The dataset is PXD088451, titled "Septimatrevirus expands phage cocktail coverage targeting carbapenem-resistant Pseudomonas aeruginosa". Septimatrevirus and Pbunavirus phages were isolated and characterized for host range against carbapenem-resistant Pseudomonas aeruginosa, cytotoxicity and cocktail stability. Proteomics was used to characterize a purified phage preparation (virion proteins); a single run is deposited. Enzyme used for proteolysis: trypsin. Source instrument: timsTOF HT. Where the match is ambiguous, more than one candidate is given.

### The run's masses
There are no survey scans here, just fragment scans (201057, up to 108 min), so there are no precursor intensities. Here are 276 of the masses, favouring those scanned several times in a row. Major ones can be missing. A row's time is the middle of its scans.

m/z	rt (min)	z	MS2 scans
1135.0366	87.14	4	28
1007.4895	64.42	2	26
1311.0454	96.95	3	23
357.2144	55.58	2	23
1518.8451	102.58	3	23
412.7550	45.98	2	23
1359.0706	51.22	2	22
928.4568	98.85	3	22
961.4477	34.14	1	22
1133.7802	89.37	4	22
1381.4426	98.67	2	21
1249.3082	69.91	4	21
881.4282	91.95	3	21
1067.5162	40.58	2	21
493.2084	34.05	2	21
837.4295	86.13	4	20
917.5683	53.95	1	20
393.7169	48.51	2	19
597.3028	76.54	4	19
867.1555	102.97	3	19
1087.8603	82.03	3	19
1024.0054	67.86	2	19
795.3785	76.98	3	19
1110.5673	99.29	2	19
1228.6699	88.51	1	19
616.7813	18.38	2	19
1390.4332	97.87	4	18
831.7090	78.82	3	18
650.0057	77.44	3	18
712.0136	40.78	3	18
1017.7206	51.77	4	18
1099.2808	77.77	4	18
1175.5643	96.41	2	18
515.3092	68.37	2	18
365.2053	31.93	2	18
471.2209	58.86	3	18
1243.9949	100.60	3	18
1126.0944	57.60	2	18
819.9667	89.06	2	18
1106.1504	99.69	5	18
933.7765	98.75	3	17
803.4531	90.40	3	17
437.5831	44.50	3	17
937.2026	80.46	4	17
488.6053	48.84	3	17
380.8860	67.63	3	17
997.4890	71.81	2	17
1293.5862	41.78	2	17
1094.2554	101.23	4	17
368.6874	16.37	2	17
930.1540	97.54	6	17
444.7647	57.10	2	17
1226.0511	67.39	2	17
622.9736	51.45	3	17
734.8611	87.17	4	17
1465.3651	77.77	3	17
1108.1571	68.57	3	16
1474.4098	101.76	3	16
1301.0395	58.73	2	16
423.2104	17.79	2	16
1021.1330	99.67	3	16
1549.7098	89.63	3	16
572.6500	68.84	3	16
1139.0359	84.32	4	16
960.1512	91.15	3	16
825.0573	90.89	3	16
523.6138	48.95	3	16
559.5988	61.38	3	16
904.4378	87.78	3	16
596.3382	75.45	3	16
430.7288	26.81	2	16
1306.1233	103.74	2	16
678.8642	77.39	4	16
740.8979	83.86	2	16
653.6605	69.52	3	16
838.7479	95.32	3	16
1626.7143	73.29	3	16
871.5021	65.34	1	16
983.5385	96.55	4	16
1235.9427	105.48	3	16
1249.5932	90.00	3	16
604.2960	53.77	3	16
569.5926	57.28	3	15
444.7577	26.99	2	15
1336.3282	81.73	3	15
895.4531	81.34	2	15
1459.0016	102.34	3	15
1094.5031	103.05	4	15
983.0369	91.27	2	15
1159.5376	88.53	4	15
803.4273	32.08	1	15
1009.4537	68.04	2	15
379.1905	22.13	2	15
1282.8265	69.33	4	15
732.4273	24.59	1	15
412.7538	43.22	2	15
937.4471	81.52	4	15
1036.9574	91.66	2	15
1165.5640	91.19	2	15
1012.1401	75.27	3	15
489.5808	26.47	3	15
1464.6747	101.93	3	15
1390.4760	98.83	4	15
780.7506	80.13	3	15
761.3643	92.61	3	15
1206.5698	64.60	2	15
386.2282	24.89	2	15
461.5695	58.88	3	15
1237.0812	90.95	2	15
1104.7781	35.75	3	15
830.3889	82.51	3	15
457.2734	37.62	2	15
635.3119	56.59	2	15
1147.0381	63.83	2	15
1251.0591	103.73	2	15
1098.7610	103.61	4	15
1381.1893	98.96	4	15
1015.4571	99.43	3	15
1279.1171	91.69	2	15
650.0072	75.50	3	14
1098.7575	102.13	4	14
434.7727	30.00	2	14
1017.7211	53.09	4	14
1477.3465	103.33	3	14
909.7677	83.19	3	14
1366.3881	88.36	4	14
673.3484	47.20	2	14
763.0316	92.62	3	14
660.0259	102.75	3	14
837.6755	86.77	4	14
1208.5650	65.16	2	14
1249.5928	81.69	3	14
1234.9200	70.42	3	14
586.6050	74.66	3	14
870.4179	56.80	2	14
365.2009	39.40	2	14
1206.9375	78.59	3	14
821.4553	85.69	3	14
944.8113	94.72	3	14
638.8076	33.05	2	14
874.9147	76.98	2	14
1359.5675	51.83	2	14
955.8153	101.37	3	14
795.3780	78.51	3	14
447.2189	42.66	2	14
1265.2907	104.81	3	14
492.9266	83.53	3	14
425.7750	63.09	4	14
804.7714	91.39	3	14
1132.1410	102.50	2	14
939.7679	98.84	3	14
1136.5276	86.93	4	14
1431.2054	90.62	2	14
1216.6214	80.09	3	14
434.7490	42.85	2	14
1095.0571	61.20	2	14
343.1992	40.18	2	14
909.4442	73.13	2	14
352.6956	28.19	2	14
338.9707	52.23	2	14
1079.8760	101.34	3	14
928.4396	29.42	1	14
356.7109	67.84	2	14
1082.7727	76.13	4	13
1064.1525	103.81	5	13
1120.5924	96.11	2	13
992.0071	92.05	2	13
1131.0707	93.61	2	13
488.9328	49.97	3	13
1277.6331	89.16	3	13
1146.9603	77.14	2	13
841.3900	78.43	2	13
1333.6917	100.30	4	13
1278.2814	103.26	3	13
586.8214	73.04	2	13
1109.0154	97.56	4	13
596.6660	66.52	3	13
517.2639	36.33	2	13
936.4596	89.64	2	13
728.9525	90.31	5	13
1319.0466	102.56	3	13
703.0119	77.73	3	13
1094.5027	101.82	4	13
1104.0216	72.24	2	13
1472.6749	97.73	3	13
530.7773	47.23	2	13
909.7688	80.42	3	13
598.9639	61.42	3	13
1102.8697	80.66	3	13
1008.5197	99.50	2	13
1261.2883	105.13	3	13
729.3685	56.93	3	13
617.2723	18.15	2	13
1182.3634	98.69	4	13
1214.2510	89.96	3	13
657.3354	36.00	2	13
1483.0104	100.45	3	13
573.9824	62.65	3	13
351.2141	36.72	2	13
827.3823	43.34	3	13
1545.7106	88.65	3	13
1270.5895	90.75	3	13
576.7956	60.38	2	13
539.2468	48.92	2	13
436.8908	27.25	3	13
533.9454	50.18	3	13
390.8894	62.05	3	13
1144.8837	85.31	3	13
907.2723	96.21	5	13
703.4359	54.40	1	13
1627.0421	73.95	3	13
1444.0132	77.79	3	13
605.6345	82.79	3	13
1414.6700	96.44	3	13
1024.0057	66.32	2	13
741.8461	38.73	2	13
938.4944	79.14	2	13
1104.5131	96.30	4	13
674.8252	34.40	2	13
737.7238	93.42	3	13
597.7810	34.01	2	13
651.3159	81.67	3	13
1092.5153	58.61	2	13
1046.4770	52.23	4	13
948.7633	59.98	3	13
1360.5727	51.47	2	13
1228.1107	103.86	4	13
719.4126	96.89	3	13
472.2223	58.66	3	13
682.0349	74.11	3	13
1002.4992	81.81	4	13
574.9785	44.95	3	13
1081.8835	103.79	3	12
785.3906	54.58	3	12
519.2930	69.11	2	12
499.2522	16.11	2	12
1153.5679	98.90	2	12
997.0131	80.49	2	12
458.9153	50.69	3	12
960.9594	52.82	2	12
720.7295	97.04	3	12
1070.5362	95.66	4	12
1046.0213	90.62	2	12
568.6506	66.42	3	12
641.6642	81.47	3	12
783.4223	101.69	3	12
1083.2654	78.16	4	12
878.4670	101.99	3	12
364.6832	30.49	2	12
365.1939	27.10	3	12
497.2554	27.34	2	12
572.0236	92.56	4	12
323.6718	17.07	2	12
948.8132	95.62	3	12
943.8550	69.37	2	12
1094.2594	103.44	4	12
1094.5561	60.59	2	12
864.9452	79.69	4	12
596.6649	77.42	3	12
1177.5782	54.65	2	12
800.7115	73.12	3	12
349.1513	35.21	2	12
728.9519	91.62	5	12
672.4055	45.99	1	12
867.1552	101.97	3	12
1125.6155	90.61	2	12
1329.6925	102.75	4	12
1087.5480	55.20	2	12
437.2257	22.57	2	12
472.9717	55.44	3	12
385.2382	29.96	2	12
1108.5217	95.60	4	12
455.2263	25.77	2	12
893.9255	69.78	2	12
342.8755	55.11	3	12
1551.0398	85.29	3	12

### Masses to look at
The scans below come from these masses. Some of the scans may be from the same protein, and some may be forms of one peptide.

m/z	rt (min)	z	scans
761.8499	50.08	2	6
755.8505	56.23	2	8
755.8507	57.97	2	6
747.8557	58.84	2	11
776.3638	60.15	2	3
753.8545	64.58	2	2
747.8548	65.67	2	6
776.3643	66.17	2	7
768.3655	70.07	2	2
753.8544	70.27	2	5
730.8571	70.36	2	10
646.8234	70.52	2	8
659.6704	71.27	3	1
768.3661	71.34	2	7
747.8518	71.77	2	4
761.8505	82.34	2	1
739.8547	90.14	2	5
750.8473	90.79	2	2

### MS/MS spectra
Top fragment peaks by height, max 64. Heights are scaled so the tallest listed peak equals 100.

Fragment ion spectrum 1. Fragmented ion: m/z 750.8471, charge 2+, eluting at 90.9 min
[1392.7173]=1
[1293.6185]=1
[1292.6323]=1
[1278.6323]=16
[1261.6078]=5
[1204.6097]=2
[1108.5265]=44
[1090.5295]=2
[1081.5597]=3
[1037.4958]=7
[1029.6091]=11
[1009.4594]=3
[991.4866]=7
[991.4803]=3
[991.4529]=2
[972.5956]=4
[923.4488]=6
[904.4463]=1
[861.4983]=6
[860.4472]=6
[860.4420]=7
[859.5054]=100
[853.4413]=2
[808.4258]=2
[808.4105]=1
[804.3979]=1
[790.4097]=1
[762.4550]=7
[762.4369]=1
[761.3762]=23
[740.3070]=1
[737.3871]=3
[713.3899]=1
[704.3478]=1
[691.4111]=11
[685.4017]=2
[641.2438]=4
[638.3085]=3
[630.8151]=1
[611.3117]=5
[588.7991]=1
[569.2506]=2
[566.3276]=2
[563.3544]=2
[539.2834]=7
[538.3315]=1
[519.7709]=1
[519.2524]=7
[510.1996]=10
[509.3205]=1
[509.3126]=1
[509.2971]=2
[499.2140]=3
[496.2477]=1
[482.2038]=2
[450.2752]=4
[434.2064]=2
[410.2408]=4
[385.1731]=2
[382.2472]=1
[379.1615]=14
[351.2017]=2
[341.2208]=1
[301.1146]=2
Potential peptides:
#1 GELGMMVGTLEEGR and a sodium ion in place of a proton (+21.982 Da), position not fixed by the fragments (tentative)
Marked peaks:
379.1615	b4
482.2038	a5
496.2477	y9^2
510.1996	b5
638.3085	y12-NH3^2
641.2438	b6
740.3070	b7
761.3762	y7
860.4472	y8
991.4866	y9
1292.6323	y12

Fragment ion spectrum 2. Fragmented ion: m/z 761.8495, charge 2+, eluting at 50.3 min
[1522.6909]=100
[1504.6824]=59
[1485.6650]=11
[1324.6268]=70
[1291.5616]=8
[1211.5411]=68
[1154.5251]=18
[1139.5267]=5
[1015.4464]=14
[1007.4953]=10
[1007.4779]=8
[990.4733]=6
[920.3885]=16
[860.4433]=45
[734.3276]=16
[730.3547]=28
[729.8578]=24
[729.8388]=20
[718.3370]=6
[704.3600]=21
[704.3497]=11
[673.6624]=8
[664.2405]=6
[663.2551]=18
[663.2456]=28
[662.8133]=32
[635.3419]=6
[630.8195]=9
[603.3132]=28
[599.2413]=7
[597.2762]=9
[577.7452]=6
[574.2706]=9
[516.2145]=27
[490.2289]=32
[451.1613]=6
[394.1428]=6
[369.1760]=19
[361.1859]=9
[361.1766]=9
Potential peptides:
#1 [Formyl]-GELGMM[Oxidation]VGTLEEGR (leaning)
Marked peaks:
361.1859	y3
490.2289	y4
516.2145	b5
603.3132	y5
663.2456	b6
704.3600	y6
860.4433	y8
920.3885	b9
990.4733	y9-NH3
1007.4779	y9
1291.5616	b12
1522.6909	prec

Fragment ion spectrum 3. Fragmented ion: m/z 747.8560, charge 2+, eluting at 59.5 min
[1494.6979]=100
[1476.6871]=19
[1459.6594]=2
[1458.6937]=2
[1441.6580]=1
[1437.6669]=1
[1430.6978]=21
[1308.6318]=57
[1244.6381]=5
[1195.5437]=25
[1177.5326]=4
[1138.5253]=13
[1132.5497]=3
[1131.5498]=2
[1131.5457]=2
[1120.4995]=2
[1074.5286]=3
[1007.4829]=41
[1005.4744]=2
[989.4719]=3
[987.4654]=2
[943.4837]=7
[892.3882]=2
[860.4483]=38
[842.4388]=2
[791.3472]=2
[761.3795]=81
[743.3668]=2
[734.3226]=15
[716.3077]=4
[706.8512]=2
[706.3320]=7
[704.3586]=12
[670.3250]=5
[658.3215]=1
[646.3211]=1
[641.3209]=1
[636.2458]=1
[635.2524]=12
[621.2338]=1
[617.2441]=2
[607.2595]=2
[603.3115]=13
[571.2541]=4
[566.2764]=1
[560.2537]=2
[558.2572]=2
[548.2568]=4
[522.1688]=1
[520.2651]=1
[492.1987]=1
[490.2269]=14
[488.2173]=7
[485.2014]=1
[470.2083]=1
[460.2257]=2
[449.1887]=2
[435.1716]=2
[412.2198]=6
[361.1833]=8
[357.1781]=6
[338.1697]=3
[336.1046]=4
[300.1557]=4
Potential peptides:
#1 GELGMM[Oxidation]VGTLEEGR (confident)
Marked peaks:
300.1557	b3
336.1046	int(GMM[Oxidation])
357.1781	b4
361.1833	y3
435.1716	int(GMM[Oxidation]V)
449.1887	int(LGMM[Oxidation])
460.2257	a5
470.2083	b5-H2O
488.2173	b5
490.2269	y4
571.2541	b6-CH4SO
603.3115	y5
607.2595	a6
617.2441	b6-H2O
635.2524	b6
670.3250	b7-CH4SO
704.3586	y6
706.3320	a7
716.3077	b7-H2O
734.3226	b7
743.3668	y7-H2O
761.3795	y7
791.3472	b8
842.4388	y8-H2O
860.4483	y8
892.3882	b9
943.4837	y9-CH4SO
987.4654	b10-H2O
989.4719	y9-H2O
1005.4744	b10
1007.4829	y9
1074.5286	y10-CH4SO
1131.5457	y11-CH4SO
1132.5497	y11-CH4SO M+1
1138.5253	y10
1177.5326	y11-H2O
1195.5437	y11
1244.6381	y12-CH4SO
1308.6318	y12
1437.6669	y13
1494.6979	prec

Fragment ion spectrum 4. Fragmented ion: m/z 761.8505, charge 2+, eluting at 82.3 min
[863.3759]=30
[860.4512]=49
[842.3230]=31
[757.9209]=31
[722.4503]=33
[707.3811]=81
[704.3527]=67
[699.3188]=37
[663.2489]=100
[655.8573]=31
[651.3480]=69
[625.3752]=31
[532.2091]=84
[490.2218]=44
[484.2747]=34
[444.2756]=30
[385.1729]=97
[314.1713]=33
Potential peptides:
#1 [Formyl]-GELGM[Oxidation]MVGTLEEGR (doubtful)
#2 [Formyl]-GELGMM[Oxidation]VGTLEEGR (doubtful)
Marked peaks (top candidate):
385.1729	b4
490.2218	y4
532.2091	b5
663.2489	b6
704.3527	y6
860.4512	y8

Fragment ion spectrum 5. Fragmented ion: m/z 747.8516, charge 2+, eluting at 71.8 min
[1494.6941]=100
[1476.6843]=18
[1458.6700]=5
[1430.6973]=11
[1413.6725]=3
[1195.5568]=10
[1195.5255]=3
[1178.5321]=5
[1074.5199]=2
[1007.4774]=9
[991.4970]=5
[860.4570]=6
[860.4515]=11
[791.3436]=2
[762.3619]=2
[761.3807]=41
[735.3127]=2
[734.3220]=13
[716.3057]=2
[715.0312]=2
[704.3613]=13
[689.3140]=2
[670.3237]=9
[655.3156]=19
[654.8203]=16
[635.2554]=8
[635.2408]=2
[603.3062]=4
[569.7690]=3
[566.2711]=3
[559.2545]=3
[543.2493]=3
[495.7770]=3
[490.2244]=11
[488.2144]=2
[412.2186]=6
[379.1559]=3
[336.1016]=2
The same precursor as scan 3, but 12 min later. Shared peaks include scan 3's b8, y4, y5, y6, y7, y8, y9 and y11.
Potential peptides:
#1 GELGMM[Oxidation]VGTLEEGR (fairly confident)
#2 GELGM[Oxidation]MVGTLEEGR (doubtful)
Marked peaks (top candidate):
488.2144	b5
490.2244	y4
569.7690	y10^2
603.3062	y5
635.2554	b6
654.8203	y12^2
670.3237	b7-CH4SO
704.3613	y6
716.3057	b7-H2O
734.3220	b7
761.3807	y7
791.3436	b8
860.4515	y8
1007.4774	y9
1178.5321	y11-NH3
1195.5568	y11
1494.6941	prec

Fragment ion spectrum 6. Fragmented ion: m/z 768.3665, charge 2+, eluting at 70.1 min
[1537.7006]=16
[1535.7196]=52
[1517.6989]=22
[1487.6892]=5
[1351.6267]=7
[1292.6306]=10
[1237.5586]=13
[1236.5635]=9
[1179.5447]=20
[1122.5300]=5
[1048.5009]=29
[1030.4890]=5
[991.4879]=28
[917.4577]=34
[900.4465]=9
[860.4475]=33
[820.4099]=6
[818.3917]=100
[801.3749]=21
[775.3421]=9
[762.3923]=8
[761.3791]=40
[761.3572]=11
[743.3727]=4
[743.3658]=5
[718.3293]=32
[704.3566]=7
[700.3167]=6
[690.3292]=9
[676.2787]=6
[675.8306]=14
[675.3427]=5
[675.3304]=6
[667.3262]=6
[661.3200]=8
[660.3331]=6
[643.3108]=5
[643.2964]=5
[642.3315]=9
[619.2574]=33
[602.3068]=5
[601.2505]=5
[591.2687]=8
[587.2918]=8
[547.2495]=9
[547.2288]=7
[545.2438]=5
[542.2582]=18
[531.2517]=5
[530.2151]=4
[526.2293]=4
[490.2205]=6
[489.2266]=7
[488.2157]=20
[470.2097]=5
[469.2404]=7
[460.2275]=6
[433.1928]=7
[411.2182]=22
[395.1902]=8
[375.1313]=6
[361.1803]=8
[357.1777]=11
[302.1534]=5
Compared with scan 3, this peptide measures about 41.02 Da heavier. Recurring here: scan 3's b4, b5 and y3. Moved by the same mass: scan 3's b7 to 775.3421 (b8 here), y9 to 1048.5009, y10 to 1179.5447, y11 to 1236.5635.
Potential peptides:
#1 GELGMMVGTLE[Carbamidomethyl]EGR (leaning)
#2 GELGMMVGTLEE[Carbamidomethyl]GR (doubtful)
Marked peaks (top candidate):
302.1534	int(LGM)
357.1777	b4
361.1803	y3
433.1928	int(LGMM)
470.2097	b5-H2O
488.2157	b5
530.2151	y4-NH3
547.2495	y4
601.2505	b6-H2O
619.2574	b6
642.3315	y5-H2O
643.3108	y5-NH3
660.3331	y5
675.3304	y12^2
690.3292	a7
700.3167	b7-H2O
718.3293	b7
743.3658	y6-H2O
761.3791	y6
775.3421	b8
801.3749	y7-NH3
818.3917	y7
900.4465	y8-NH3
917.4577	y8
1030.4890	y9-H2O
1048.5009	y9
1179.5447	y10
1236.5635	y11
1237.5586	y11 M+1
1535.7196	prec

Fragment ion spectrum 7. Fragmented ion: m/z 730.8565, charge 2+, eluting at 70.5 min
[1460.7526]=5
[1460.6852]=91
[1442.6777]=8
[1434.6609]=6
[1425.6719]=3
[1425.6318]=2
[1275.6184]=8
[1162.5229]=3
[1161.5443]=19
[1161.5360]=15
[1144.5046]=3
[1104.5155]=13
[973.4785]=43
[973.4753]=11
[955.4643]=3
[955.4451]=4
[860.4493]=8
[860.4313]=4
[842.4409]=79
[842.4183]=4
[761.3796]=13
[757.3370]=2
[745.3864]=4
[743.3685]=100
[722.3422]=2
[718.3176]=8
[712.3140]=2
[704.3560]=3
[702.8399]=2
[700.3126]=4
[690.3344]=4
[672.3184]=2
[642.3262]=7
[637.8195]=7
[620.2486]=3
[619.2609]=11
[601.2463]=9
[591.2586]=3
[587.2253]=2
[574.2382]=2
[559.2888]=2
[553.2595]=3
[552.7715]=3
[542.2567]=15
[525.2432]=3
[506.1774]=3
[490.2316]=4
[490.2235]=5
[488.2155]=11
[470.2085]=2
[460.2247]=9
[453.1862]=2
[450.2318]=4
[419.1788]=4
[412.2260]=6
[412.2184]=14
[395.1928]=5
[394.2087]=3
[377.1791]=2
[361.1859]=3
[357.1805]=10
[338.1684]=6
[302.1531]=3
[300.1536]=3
Compared with scan 5, the neutral mass is about 33.99 Da lighter. Shared peaks include scan 5's b5 and y4. Moved by the same mass, divided by the ion's charge: that scan's y9 to 973.4785, y10^2 to 552.7715, y12^2 to 637.8195.
Potential peptides:
#1 GELGMMVGT[Dehydrated]LEEGR (tentative)
Marked peaks:
300.1536	b3
302.1531	int(LGM)
357.1805	b4
361.1859	y3
419.1788	int(GMMV)
460.2247	a5
470.2085	b5-H2O
488.2155	b5
490.2235	y4
552.7715	y10^2
601.2463	b6-H2O
619.2609	b6
637.8195	y12^2
690.3344	a7
700.3126	b7-H2O
718.3176	b7
722.3422	prec-NH3^2
743.3685	y7
757.3370	b8-H2O
842.4409	y8
955.4643	y9-H2O
973.4785	y9
1104.5155	y10
1144.5046	y11-NH3
1161.5360	y11
1460.6852	prec

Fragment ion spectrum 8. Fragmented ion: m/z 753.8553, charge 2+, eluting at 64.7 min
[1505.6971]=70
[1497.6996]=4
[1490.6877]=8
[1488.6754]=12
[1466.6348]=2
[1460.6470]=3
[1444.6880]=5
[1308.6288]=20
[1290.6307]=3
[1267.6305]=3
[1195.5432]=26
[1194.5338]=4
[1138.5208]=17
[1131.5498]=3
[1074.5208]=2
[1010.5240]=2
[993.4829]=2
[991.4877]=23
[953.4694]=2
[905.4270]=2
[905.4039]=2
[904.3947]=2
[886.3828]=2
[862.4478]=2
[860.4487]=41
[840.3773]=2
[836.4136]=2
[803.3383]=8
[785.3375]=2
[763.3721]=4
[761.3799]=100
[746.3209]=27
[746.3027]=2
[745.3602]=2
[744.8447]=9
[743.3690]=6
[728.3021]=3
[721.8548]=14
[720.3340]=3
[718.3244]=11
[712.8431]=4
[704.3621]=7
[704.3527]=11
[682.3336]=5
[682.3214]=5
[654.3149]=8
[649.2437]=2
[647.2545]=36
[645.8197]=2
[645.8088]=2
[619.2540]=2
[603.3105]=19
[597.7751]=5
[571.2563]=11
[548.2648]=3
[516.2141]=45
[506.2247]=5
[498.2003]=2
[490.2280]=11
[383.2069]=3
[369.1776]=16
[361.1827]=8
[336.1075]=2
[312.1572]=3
Against scan 3, the neutral mass is about 12.00 Da heavier. Recurring here: that scan's y3, y4, y5, y6, y7 and y8. Moved by the same mass: that scan's b6 to 647.2545, b7 to 746.3209, b8 to 803.3383, b9 to 904.3947.
Potential peptides:
#1 [Formyl]-GELGMMVGTLEEGR (leaning)
Marked peaks:
361.1827	y3
490.2280	y4
498.2003	b5-H2O
516.2141	b5
603.3105	y5
647.2545	b6
704.3527	y6
718.3244	a7
728.3021	b7-H2O
743.3690	y7-H2O
744.8447	prec-H2O^2
746.3209	b7
761.3799	y7
785.3375	b8-H2O
803.3383	b8
860.4487	y8
886.3828	b9-H2O
904.3947	b9
905.4039	b9 M+1
991.4877	y9

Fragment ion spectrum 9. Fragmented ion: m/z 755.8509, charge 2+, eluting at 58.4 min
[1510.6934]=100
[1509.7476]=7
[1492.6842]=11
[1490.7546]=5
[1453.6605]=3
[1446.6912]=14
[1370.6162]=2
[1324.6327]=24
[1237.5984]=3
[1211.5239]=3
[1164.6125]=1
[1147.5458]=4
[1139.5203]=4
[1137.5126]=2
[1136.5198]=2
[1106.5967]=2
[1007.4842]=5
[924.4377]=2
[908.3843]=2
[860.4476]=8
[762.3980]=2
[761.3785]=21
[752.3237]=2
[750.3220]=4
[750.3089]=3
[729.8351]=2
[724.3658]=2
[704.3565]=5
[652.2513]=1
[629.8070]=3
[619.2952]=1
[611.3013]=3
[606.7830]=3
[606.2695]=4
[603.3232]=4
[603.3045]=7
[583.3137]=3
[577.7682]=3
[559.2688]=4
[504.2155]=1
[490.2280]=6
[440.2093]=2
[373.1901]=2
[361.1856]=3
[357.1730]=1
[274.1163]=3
Compared with scan 3, the neutral mass is about 15.99 Da heavier. The peaks in common include scan 3's b4, y3, y4, y5, y6, y7, y8 and y9. Moved by the same mass: that scan's b5 to 504.2155, b7 to 750.3220, b9 to 908.3843, y11 to 1211.5239, y12 to 1324.6327.
Potential peptides:
#1 GELGM[Oxidation]M[Oxidation]VGTLEEGR (confident)
Marked peaks:
357.1730	b4
361.1856	y3
490.2280	y4
504.2155	b5
577.7682	y10^2
603.3045	y5
606.2695	y11^2
704.3565	y6
750.3220	b7
761.3785	y7
860.4476	y8
908.3843	b9
1007.4842	y9
1136.5198	y10-H2O
1137.5126	y10-NH3
1147.5458	y11-CH4SO
1211.5239	y11
1324.6327	y12
1453.6605	y13
1510.6934	prec

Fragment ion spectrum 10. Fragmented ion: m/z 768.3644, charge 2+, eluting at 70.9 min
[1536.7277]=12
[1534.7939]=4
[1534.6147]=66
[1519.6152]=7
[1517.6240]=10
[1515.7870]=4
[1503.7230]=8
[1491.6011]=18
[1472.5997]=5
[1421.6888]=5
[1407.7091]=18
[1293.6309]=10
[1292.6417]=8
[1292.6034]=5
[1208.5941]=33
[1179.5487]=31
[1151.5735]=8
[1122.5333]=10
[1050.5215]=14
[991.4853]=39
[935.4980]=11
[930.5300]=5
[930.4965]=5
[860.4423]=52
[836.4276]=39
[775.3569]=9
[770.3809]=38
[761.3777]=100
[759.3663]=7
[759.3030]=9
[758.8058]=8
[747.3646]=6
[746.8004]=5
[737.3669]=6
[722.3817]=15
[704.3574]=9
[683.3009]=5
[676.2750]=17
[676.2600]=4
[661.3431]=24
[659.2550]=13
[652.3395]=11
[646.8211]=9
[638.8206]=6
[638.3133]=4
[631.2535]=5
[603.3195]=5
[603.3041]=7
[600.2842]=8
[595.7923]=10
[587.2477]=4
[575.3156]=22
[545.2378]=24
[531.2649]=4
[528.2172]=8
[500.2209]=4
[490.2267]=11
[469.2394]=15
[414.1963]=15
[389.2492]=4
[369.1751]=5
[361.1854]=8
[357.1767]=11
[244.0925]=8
Relative to scan 9, the neutral mass is about 25.03 Da heavier. The peaks in common include scan 9's y3, y4, y5, y6, y7 and y8. Moved by the same mass: that scan's b7 to 775.3569.
Potential peptides:
#1 [Carbamidomethyl]-GELGMMVGTLEEGR (tentative)
#2 GE[Carbamidomethyl]LGMMVGTLEEGR (doubtful)
Marked peaks (top candidate):
244.0925	b2
357.1767	b3
361.1854	y3
414.1963	b4
490.2267	y4
545.2378	b5
603.3041	y5
638.3133	y12-NH3^2
638.8206	y12-NH3^2 M+1
646.8211	y12^2
676.2750	b6
704.3574	y6
759.3663	prec-H2O^2
761.3777	y7
775.3569	b7
860.4423	y8
991.4853	y9
1122.5333	y10
1179.5487	y11
1292.6417	y12
1421.6888	y13

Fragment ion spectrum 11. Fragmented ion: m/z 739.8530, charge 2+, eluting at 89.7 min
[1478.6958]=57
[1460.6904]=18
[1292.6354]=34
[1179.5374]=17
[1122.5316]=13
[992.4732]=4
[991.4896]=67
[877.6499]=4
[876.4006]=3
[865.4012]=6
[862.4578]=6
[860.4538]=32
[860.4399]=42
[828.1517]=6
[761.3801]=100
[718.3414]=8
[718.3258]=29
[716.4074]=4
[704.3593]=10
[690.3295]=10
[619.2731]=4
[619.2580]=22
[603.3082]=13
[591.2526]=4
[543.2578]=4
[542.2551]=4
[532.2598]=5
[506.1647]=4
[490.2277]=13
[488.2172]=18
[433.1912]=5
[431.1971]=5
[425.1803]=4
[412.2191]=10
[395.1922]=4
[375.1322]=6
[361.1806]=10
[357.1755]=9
Compared with scan 5, the neutral mass is about 16.00 Da lighter. Shared peaks include scan 5's b5, y4, y5, y6, y7 and y8. Moved by the same mass: that scan's b6 to 619.2580, b7 to 718.3258, y9 to 991.4896, y11 to 1179.5374.
Potential peptides:
#1 GELGMMVGTLEEGR (confident)
Marked peaks:
357.1755	b4
361.1806	y3
431.1971	int(ELGM)
433.1912	int(LGMM)
488.2172	b5
490.2277	y4
603.3082	y5
619.2580	b6
690.3295	a7
704.3593	y6
718.3258	b7
761.3801	y7
860.4538	y8
876.4006	b9
991.4896	y9
1122.5316	y10
1179.5374	y11
1292.6354	y12
1478.6958	prec

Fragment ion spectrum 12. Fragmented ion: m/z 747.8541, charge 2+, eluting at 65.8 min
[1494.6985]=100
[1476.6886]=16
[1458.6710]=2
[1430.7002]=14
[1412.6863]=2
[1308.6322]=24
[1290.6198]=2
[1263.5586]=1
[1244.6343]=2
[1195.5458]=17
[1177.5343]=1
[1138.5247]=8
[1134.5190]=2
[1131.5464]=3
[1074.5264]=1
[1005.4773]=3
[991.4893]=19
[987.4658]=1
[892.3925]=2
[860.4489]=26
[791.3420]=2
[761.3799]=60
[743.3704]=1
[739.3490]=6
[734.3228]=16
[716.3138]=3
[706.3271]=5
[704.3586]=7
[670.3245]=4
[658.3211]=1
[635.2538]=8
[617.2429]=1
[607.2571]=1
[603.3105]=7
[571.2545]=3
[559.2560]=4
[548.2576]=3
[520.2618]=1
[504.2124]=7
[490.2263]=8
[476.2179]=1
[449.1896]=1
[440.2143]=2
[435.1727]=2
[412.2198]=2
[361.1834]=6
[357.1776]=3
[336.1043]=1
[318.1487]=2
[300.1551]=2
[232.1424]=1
Same precursor as scan 3, but 6 min later. A modification may sit on another residue here, which would move the fragments between the two sites. Shared peaks include scan 3's y4, y5, y6, y7, y8, y10, y11 and y12.
Potential peptides:
#1 GELGM[Oxidation]MVGTLEEGR (confident)
Marked peaks:
232.1424	y2
300.1551	b3
318.1487	int(LGM[Oxidation])
336.1043	int(GM[Oxidation]M)
357.1776	b4
361.1834	y3
435.1727	int(GM[Oxidation]MV)
440.2143	b5-CH4SO
449.1896	int(LGM[Oxidation]M)
476.2179	a5
490.2263	y4
504.2124	b5
571.2545	b6-CH4SO
603.3105	y5
607.2571	a6
617.2429	b6-H2O
635.2538	b6
670.3245	b7-CH4SO
704.3586	y6
706.3271	a7
716.3138	b7-H2O
734.3228	b7
743.3704	y7-H2O
761.3799	y7
791.3420	b8
860.4489	y8
892.3925	b9
987.4658	b10-H2O
991.4893	y9
1005.4773	b10
1074.5264	y10-CH4SO
1131.5464	y11-CH4SO
1134.5190	b11
1138.5247	y10
1177.5343	y11-H2O
1195.5458	y11
1244.6343	y12-CH4SO
1263.5586	b12
1290.6198	y12-H2O
1308.6322	y12
1494.6985	prec

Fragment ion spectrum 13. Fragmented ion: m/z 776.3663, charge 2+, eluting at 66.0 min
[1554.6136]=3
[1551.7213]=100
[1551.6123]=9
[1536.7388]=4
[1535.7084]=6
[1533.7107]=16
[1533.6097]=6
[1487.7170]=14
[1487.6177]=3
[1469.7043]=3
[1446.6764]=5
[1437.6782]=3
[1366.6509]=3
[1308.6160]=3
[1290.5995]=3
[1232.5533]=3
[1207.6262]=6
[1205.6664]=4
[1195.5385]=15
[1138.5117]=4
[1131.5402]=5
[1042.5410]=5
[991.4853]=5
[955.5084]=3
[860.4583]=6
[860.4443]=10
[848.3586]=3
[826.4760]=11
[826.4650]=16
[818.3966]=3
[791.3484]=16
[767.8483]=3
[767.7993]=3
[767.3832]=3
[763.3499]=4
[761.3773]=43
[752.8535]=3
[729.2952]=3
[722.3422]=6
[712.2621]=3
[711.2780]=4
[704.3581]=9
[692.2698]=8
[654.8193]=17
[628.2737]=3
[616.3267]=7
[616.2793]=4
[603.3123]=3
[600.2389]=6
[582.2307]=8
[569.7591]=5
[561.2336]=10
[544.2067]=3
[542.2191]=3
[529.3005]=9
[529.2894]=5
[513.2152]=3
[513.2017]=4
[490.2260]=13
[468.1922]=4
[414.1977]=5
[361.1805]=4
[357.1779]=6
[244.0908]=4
Relative to scan 9, the neutral mass is about 41.03 Da heavier. The peaks in common include scan 9's y3, y4, y5, y6, y7 and y8. Moved by the same mass: that scan's b7 to 791.3484.
Potential peptides:
#1 [Carbamidomethyl]-GELGM[Oxidation]MVGTLEEGR (leaning)
#2 GE[Carbamidomethyl]LGM[Oxidation]MVGTLEEGR (doubtful)
Marked peaks (top candidate):
244.0908	b2
357.1779	b3
361.1805	y3
414.1977	b4
490.2260	y4
561.2336	b5
569.7591	y10^2
603.3123	y5
628.2737	b6-CH4SO
654.8193	y12^2
692.2698	b6
704.3581	y6
761.3773	y7
763.3499	a7
767.8483	prec-NH3^2
791.3484	b7
848.3586	b8
860.4443	y8
991.4853	y9
1131.5402	y11-CH4SO
1138.5117	y10
1195.5385	y11
1290.5995	y12-H2O
1308.6160	y12
1437.6782	y13

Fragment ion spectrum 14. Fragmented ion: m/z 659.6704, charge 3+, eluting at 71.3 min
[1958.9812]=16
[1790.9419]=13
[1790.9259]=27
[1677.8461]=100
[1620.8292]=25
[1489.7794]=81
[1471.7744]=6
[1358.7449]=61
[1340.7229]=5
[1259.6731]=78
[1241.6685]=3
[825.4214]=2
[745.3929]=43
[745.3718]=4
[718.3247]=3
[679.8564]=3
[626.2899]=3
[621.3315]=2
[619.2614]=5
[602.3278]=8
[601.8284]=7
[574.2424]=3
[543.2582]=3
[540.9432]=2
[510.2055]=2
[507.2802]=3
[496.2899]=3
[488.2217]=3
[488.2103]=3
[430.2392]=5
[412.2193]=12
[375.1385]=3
Compared with scan 11, the neutral mass is about 498.30 Da heavier. The peaks in common include that scan's b5, b6 and b7. Moved by the same mass: that scan's y7 to 1259.6731 (y12 here), y8 to 1358.7449 (y13 here), y9 to 1489.7794 (y14 here), y10 to 1620.8292 (y15 here), y11 to 1677.8461 (y16 here).
Potential peptides:
#1 GELGMMVGTLEEGRASAIR (fairly confident)
Marked peaks:
430.2392	y8^2
488.2217	b5
601.8284	y11^2
602.3278	y11^2 M+1
619.2614	b6
621.3315	y12-H2O^2
718.3247	b7
745.3929	y14^2
1241.6685	y12-H2O
1259.6731	y12
1340.7229	y13-H2O
1358.7449	y13
1471.7744	y14-H2O
1489.7794	y14
1620.8292	y15
1677.8461	y16
1790.9259	y17

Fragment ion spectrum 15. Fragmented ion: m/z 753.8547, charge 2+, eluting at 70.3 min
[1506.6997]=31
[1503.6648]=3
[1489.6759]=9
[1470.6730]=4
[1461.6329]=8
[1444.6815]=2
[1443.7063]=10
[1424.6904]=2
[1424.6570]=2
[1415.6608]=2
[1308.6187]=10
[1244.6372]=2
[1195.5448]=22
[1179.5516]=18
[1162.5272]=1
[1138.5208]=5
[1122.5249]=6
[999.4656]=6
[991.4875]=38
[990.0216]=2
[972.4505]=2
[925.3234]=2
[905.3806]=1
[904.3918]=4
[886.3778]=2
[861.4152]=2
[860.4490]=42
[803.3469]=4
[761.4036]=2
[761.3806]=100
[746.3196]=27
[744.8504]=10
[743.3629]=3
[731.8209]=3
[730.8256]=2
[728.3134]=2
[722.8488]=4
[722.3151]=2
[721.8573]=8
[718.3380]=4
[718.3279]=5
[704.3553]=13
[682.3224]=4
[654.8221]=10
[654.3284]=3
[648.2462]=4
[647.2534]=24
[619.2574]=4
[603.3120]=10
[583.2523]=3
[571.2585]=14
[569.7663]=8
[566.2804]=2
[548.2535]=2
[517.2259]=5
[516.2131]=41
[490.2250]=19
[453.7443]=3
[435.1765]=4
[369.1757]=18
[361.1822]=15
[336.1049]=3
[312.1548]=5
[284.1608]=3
Compared with scan 11, the neutral mass is about 28.00 Da heavier. The peaks in common include scan 11's y4, y5, y6, y7, y8, y9, y10 and y11. Shifted by that mass: that scan's b5 to 516.2131, b6 to 647.2534, b7 to 746.3196, b9 to 904.3918.
Potential peptides:
#1 [Formyl]-GELGMMVGTLEEGR (fairly confident)
Marked peaks:
361.1822	y3
490.2250	y4
516.2131	b5
603.3120	y5
619.2574	a6
647.2534	b6
704.3553	y6
718.3279	a7
728.3134	b7-H2O
743.3629	y7-H2O
744.8504	prec-H2O^2
746.3196	b7
761.3806	y7
803.3469	b8
860.4490	y8
886.3778	b9-H2O
904.3918	b9
991.4875	y9
999.4656	b10-H2O
1122.5249	y10
1162.5272	y11-NH3
1179.5516	y11
1506.6997	prec

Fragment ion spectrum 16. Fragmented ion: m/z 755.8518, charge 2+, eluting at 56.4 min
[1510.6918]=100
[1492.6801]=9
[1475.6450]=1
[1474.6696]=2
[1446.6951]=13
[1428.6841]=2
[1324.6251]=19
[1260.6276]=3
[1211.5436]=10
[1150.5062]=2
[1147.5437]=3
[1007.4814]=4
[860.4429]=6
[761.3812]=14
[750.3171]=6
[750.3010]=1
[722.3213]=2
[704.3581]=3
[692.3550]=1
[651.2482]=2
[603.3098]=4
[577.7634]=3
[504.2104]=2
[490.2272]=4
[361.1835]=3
Same precursor as scan 9, but 2 min earlier. Shared peaks include scan 9's y5, y6, y7, y8, y9, y10^2, y11 and y12.
Potential peptides:
#1 GELGM[Oxidation]M[Oxidation]VGTLEEGR (confident)
Marked peaks:
361.1835	y3
490.2272	y4
504.2104	b5
577.7634	y10^2
603.3098	y5
651.2482	b6
704.3581	y6
722.3213	a7
750.3171	b7
761.3812	y7
860.4429	y8
1007.4814	y9
1147.5437	y11-CH4SO
1150.5062	b11
1211.5436	y11
1260.6276	y12-CH4SO
1324.6251	y12
1510.6918	prec

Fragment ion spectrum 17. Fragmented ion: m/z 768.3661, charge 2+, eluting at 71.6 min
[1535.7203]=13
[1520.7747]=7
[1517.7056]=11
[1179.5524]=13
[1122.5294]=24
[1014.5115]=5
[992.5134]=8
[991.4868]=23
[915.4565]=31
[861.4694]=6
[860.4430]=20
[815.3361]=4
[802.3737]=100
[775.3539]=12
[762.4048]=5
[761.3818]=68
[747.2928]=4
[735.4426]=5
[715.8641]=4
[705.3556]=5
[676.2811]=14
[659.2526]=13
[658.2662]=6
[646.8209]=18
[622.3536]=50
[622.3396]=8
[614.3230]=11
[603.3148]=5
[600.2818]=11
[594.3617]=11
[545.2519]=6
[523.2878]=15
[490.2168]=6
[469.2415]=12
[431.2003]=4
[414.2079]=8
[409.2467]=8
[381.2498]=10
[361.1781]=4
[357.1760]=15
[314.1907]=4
Potential peptides:
#1 GE[Carbamidomethyl]LGMMVGTLEEGR (tentative)
#2 [Carbamidomethyl]-GELGMMVGTLEEGR (doubtful)
Marked peaks (top candidate):
357.1760	b3
361.1781	y3
490.2168	y4
603.3148	y5
646.8209	y12^2
658.2662	b6-H2O
676.2811	b6
761.3818	y7
775.3539	b7
860.4430	y8
991.4868	y9
1122.5294	y10
1179.5524	y11
1535.7203	prec

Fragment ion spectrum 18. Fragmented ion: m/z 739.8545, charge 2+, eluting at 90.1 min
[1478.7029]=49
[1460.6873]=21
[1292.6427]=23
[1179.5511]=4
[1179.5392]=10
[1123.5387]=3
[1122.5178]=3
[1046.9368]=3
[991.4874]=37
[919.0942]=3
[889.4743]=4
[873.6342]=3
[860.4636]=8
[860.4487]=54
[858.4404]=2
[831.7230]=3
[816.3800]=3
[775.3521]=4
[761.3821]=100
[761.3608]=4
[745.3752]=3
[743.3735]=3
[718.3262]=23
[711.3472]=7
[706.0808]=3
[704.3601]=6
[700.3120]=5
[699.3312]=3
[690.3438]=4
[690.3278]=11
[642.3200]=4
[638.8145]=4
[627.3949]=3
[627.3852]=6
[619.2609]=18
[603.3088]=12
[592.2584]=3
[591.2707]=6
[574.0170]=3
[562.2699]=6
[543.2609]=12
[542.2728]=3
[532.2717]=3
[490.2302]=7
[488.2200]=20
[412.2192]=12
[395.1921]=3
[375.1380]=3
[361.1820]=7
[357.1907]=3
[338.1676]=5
The same precursor as scan 11 and at about the same time. Shared peaks include that scan's y5, y6, y7, y8, y9, y10, y11 and y12.
Potential peptides:
#1 GELGMMVGTLEEGR (confident)
Marked peaks:
361.1820	y3
488.2200	b5
490.2302	y4
603.3088	y5
619.2609	b6
700.3120	b7-H2O
704.3601	y6
711.3472	y13^2
718.3262	b7
743.3735	y7-H2O
761.3821	y7
775.3521	b8
860.4487	y8
991.4874	y9
1122.5178	y10
1179.5511	y11
1292.6427	y12
1478.7029	prec

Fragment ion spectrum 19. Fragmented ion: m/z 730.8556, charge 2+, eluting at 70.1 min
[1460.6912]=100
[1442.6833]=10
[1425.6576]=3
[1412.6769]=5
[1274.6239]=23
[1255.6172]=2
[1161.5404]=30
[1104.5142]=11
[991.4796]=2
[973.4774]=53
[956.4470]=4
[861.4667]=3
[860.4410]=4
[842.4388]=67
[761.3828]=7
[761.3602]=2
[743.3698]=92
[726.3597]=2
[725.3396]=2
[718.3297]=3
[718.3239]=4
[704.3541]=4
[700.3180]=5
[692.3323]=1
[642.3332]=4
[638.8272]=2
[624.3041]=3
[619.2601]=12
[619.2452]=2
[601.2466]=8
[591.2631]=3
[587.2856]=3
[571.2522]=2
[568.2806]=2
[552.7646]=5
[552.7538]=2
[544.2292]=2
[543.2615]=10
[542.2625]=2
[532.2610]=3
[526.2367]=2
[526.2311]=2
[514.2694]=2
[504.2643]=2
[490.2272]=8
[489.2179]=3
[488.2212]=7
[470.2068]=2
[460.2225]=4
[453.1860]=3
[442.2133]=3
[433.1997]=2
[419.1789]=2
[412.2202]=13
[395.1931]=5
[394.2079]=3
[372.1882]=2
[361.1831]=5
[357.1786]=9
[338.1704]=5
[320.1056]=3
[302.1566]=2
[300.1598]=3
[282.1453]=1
Relative to scan 11, the neutral mass is about 17.99 Da lighter. The peaks in common include scan 11's b4, b5, b6, b7, y3 and y4. Shifted by that mass: scan 11's y7 to 743.3698, y9 to 973.4774, y10 to 1104.5142, y11 to 1161.5404, y12 to 1274.6239.
Potential peptides:
#1 GELGMMVGT[Dehydrated]LEEGR (leaning)
Marked peaks:
282.1453	b3-H2O
300.1598	b3
302.1566	int(LGM)
357.1786	b4
361.1831	y3
372.1882	y7^2
419.1789	int(GMMV)
460.2225	a5
470.2068	b5-H2O
488.2212	b5
490.2272	y4
552.7646	y10^2
591.2631	a6
601.2466	b6-H2O
619.2601	b6
700.3180	b7-H2O
718.3239	b7
743.3698	y7
842.4388	y8
956.4470	y9-NH3
973.4774	y9
1104.5142	y10
1161.5404	y11
1274.6239	y12
1460.6912	prec

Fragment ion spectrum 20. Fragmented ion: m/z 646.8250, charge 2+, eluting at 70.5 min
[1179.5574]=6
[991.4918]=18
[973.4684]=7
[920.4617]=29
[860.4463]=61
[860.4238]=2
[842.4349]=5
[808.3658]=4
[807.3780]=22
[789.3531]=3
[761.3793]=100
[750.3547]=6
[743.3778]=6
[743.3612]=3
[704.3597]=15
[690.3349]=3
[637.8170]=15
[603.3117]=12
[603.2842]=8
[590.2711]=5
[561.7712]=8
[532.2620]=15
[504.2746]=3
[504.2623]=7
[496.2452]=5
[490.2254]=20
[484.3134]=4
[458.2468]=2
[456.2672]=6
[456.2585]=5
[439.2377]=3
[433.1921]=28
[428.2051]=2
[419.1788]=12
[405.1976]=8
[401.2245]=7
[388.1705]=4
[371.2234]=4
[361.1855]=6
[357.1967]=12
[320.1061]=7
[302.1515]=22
Relative to scan 11, this peptide measures about 186.06 Da lighter. The peaks in common include that scan's y3, y4, y5, y6, y7, y8, y9 and y11. Moved by the same mass: that scan's b6 to 433.1921 (b4 here), b7 to 532.2620 (b5 here), b9 to 690.3349 (b7 here).
Potential peptides:
#1 LGMMVGTLEEGR (confident)
Marked peaks:
302.1515	b3
361.1855	y3
405.1976	a4
419.1788	int(GMMV)
433.1921	b4
490.2254	y4
496.2452	y9^2
532.2620	b5
561.7712	y10^2
590.2711	y11^2
603.3117	y5
637.8170	prec-H2O^2
690.3349	b7
704.3597	y6
743.3612	y7-H2O
761.3793	y7
842.4349	y8-H2O
860.4463	y8
973.4684	y9-H2O
991.4918	y9
1179.5574	y11

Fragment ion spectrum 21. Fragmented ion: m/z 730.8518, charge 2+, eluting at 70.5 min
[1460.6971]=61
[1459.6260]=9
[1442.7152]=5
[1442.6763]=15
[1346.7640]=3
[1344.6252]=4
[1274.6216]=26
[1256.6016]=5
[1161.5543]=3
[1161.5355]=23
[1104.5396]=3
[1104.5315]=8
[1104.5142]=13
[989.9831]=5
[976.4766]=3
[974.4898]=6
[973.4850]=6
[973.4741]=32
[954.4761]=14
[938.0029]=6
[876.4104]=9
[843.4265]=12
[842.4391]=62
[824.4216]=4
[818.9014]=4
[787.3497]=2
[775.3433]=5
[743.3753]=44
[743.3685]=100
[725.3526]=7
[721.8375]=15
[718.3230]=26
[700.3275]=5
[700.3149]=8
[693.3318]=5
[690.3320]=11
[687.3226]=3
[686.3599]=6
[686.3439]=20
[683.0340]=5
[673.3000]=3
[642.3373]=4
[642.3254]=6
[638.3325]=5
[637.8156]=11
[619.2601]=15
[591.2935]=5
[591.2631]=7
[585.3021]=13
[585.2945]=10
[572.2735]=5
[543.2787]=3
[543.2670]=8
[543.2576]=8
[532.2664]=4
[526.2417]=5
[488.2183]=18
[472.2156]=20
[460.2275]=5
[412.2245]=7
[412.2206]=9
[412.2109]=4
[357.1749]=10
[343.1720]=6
Against scan 11, the neutral mass is about 18.00 Da lighter. Shared peaks include scan 11's b4, b5, b6, b7 and b9. Moved by the same mass: scan 11's y3 to 343.1720, y4 to 472.2156, y5 to 585.3021, y6 to 686.3439, y7 to 743.3685.
Potential peptides:
#1 GELGMMVGTLEE[Dehydrated]GR (leaning)
#2 GELGMMVGTLE[Dehydrated]EGR (doubtful)
Marked peaks (top candidate):
343.1720	y3
357.1749	b4
472.2156	y4
488.2183	b5
572.2735	y11-H2O^2
585.3021	y5
591.2631	a6
619.2601	b6
637.8156	y12^2
686.3439	y6
690.3320	a7
693.3318	y13-H2O^2
700.3149	b7-H2O
718.3230	b7
721.8375	prec-H2O^2
725.3526	y7-H2O
743.3685	y7
775.3433	b8
824.4216	y8-H2O
842.4391	y8
876.4104	b9
973.4741	y9
1104.5142	y10
1161.5355	y11
1256.6016	y12-H2O
1274.6216	y12

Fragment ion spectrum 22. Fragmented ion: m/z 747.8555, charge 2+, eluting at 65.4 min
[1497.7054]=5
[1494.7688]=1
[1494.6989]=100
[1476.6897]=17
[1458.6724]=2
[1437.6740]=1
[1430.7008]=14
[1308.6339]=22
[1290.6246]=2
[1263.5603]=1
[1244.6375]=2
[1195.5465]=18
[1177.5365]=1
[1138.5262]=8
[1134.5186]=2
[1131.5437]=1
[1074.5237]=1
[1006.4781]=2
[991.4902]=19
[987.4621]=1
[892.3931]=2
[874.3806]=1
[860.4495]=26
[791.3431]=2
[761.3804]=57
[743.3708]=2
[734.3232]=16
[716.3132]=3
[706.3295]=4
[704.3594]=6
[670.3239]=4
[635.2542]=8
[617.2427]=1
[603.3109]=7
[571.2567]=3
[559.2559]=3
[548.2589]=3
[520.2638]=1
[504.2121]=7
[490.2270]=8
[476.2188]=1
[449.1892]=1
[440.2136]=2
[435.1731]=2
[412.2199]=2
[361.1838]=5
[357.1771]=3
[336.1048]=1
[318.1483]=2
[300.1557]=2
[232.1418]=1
The same precursor as scan 3, but 6 min later. A modification may sit on another residue here, which would move the fragments between the two sites. Recurring here: that scan's y5, y6, y7, y8, y10, y11, y12 and y13.
Potential peptides:
#1 GELGM[Oxidation]MVGTLEEGR (confident)
Marked peaks:
232.1418	y2
300.1557	b3
318.1483	int(LGM[Oxidation])
336.1048	int(GM[Oxidation]M)
357.1771	b4
361.1838	y3
435.1731	int(GM[Oxidation]MV)
440.2136	b5-CH4SO
449.1892	int(LGM[Oxidation]M)
476.2188	a5
490.2270	y4
504.2121	b5
571.2567	b6-CH4SO
603.3109	y5
617.2427	b6-H2O
635.2542	b6
670.3239	b7-CH4SO
704.3594	y6
706.3295	a7
716.3132	b7-H2O
734.3232	b7
743.3708	y7-H2O
761.3804	y7
791.3431	b8
860.4495	y8
874.3806	b9-H2O
892.3931	b9
987.4621	b10-H2O
991.4902	y9
1074.5237	y10-CH4SO
1131.5437	y11-CH4SO
1134.5186	b11
1138.5262	y10
1177.5365	y11-H2O
1195.5465	y11
1244.6375	y12-CH4SO
1263.5603	b12
1290.6246	y12-H2O
1308.6339	y12
1437.6740	y13
1494.6989	prec

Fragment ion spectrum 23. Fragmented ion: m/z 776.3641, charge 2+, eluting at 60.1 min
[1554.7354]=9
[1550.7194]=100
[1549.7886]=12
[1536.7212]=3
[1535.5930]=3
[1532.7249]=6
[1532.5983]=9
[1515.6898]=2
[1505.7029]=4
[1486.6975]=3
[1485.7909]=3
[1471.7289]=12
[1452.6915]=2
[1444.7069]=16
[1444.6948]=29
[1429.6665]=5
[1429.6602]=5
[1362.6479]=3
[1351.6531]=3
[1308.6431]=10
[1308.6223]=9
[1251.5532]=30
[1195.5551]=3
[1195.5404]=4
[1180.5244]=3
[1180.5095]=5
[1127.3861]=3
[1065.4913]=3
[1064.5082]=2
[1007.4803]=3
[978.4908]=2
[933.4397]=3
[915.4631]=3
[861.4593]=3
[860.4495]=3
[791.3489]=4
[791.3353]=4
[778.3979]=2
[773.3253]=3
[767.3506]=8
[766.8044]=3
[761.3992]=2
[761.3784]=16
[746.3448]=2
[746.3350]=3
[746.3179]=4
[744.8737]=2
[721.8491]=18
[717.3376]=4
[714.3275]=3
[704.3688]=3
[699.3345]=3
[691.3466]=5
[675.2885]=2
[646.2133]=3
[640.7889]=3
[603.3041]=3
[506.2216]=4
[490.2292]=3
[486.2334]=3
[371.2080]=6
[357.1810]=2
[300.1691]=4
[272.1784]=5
Potential peptides:
#1 [Carbamidomethyl]-GELGMM[Oxidation]VGTLEEGR (doubtful)
Marked peaks:
357.1810	b3
490.2292	y4
603.3041	y5
704.3688	y6
761.3784	y7
767.3506	prec-H2O^2
773.3253	b7-H2O
791.3489	b7
860.4495	y8
861.4593	y8 M+1
1007.4803	y9
1195.5404	y11
1308.6223	y12

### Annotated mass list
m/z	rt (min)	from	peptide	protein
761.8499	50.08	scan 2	[Formyl]-GELGMM[Oxidation]VGTLEEGR (uncertain)	Capsid and scaffold protein (A0A6M4B771), if the peptide is right
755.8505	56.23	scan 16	GELGM[Oxidation]M[Oxidation]VGTLEEGR	Capsid and scaffold protein (A0A6M4B771)
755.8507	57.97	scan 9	GELGM[Oxidation]M[Oxidation]VGTLEEGR	Capsid and scaffold protein (A0A6M4B771)
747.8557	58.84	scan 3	GELGMM[Oxidation]VGTLEEGR	Capsid and scaffold protein (A0A6M4B771)
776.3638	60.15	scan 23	[Carbamidomethyl]-GELGMM[Oxidation]VGTLEEGR (only a guess)	Capsid and scaffold protein (A0A6M4B771), if the peptide is right
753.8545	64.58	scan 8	[Formyl]-GELGMMVGTLEEGR (uncertain)	Capsid and scaffold protein (A0A6M4B771), if the peptide is right
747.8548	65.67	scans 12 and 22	GELGM[Oxidation]MVGTLEEGR	Capsid and scaffold protein (A0A6M4B771)
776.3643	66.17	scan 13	[Carbamidomethyl]-GELGM[Oxidation]MVGTLEEGR (site uncertain)	Capsid and scaffold protein (A0A6M4B771)
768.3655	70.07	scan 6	GELGMMVGTLE[Carbamidomethyl]EGR (uncertain)	Capsid and scaffold protein (A0A6M4B771), if the peptide is right
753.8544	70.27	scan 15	[Formyl]-GELGMMVGTLEEGR	Capsid and scaffold protein (A0A6M4B771)
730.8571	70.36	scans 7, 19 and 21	GELGMMVGTLEE[Dehydrated]GR (site uncertain)	Capsid and scaffold protein (A0A6M4B771)
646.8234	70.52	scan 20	LGMMVGTLEEGR	Capsid and scaffold protein (A0A6M4B771)
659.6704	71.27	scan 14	GELGMMVGTLEEGRASAIR	Capsid and scaffold protein (A0A6M4B771)
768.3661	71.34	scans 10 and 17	[Carbamidomethyl]-GELGMMVGTLEEGR (site uncertain)	Capsid and scaffold protein (A0A6M4B771)
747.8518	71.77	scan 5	GELGMM[Oxidation]VGTLEEGR (site uncertain)	Capsid and scaffold protein (A0A6M4B771)
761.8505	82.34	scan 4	[Formyl]-GELGM[Oxidation]MVGTLEEGR (only a guess)	Capsid and scaffold protein (A0A6M4B771), if the peptide is right
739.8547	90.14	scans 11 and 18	GELGMMVGTLEEGR	Capsid and scaffold protein (A0A6M4B771)
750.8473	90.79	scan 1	GELGMMVGTLEEGR + a sodium ion in place of a proton (+21.982 Da) (site open) (only a guess)	Capsid and scaffold protein (A0A6M4B771), if the peptide is right

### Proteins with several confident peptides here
- Scans 3, 5, 9, 10, 11, 12, 13, 14, 15, 16, 18, 20, 21 and 22: 3 peptides of Capsid and scaffold protein (A0A6M4B771, Pseudomonas phage Epa15). These scans cover residues 154-172 of its 382 residues. Scans 1, 2, 4, 6, 7, 8, 17, 19 and 23 may belong here too.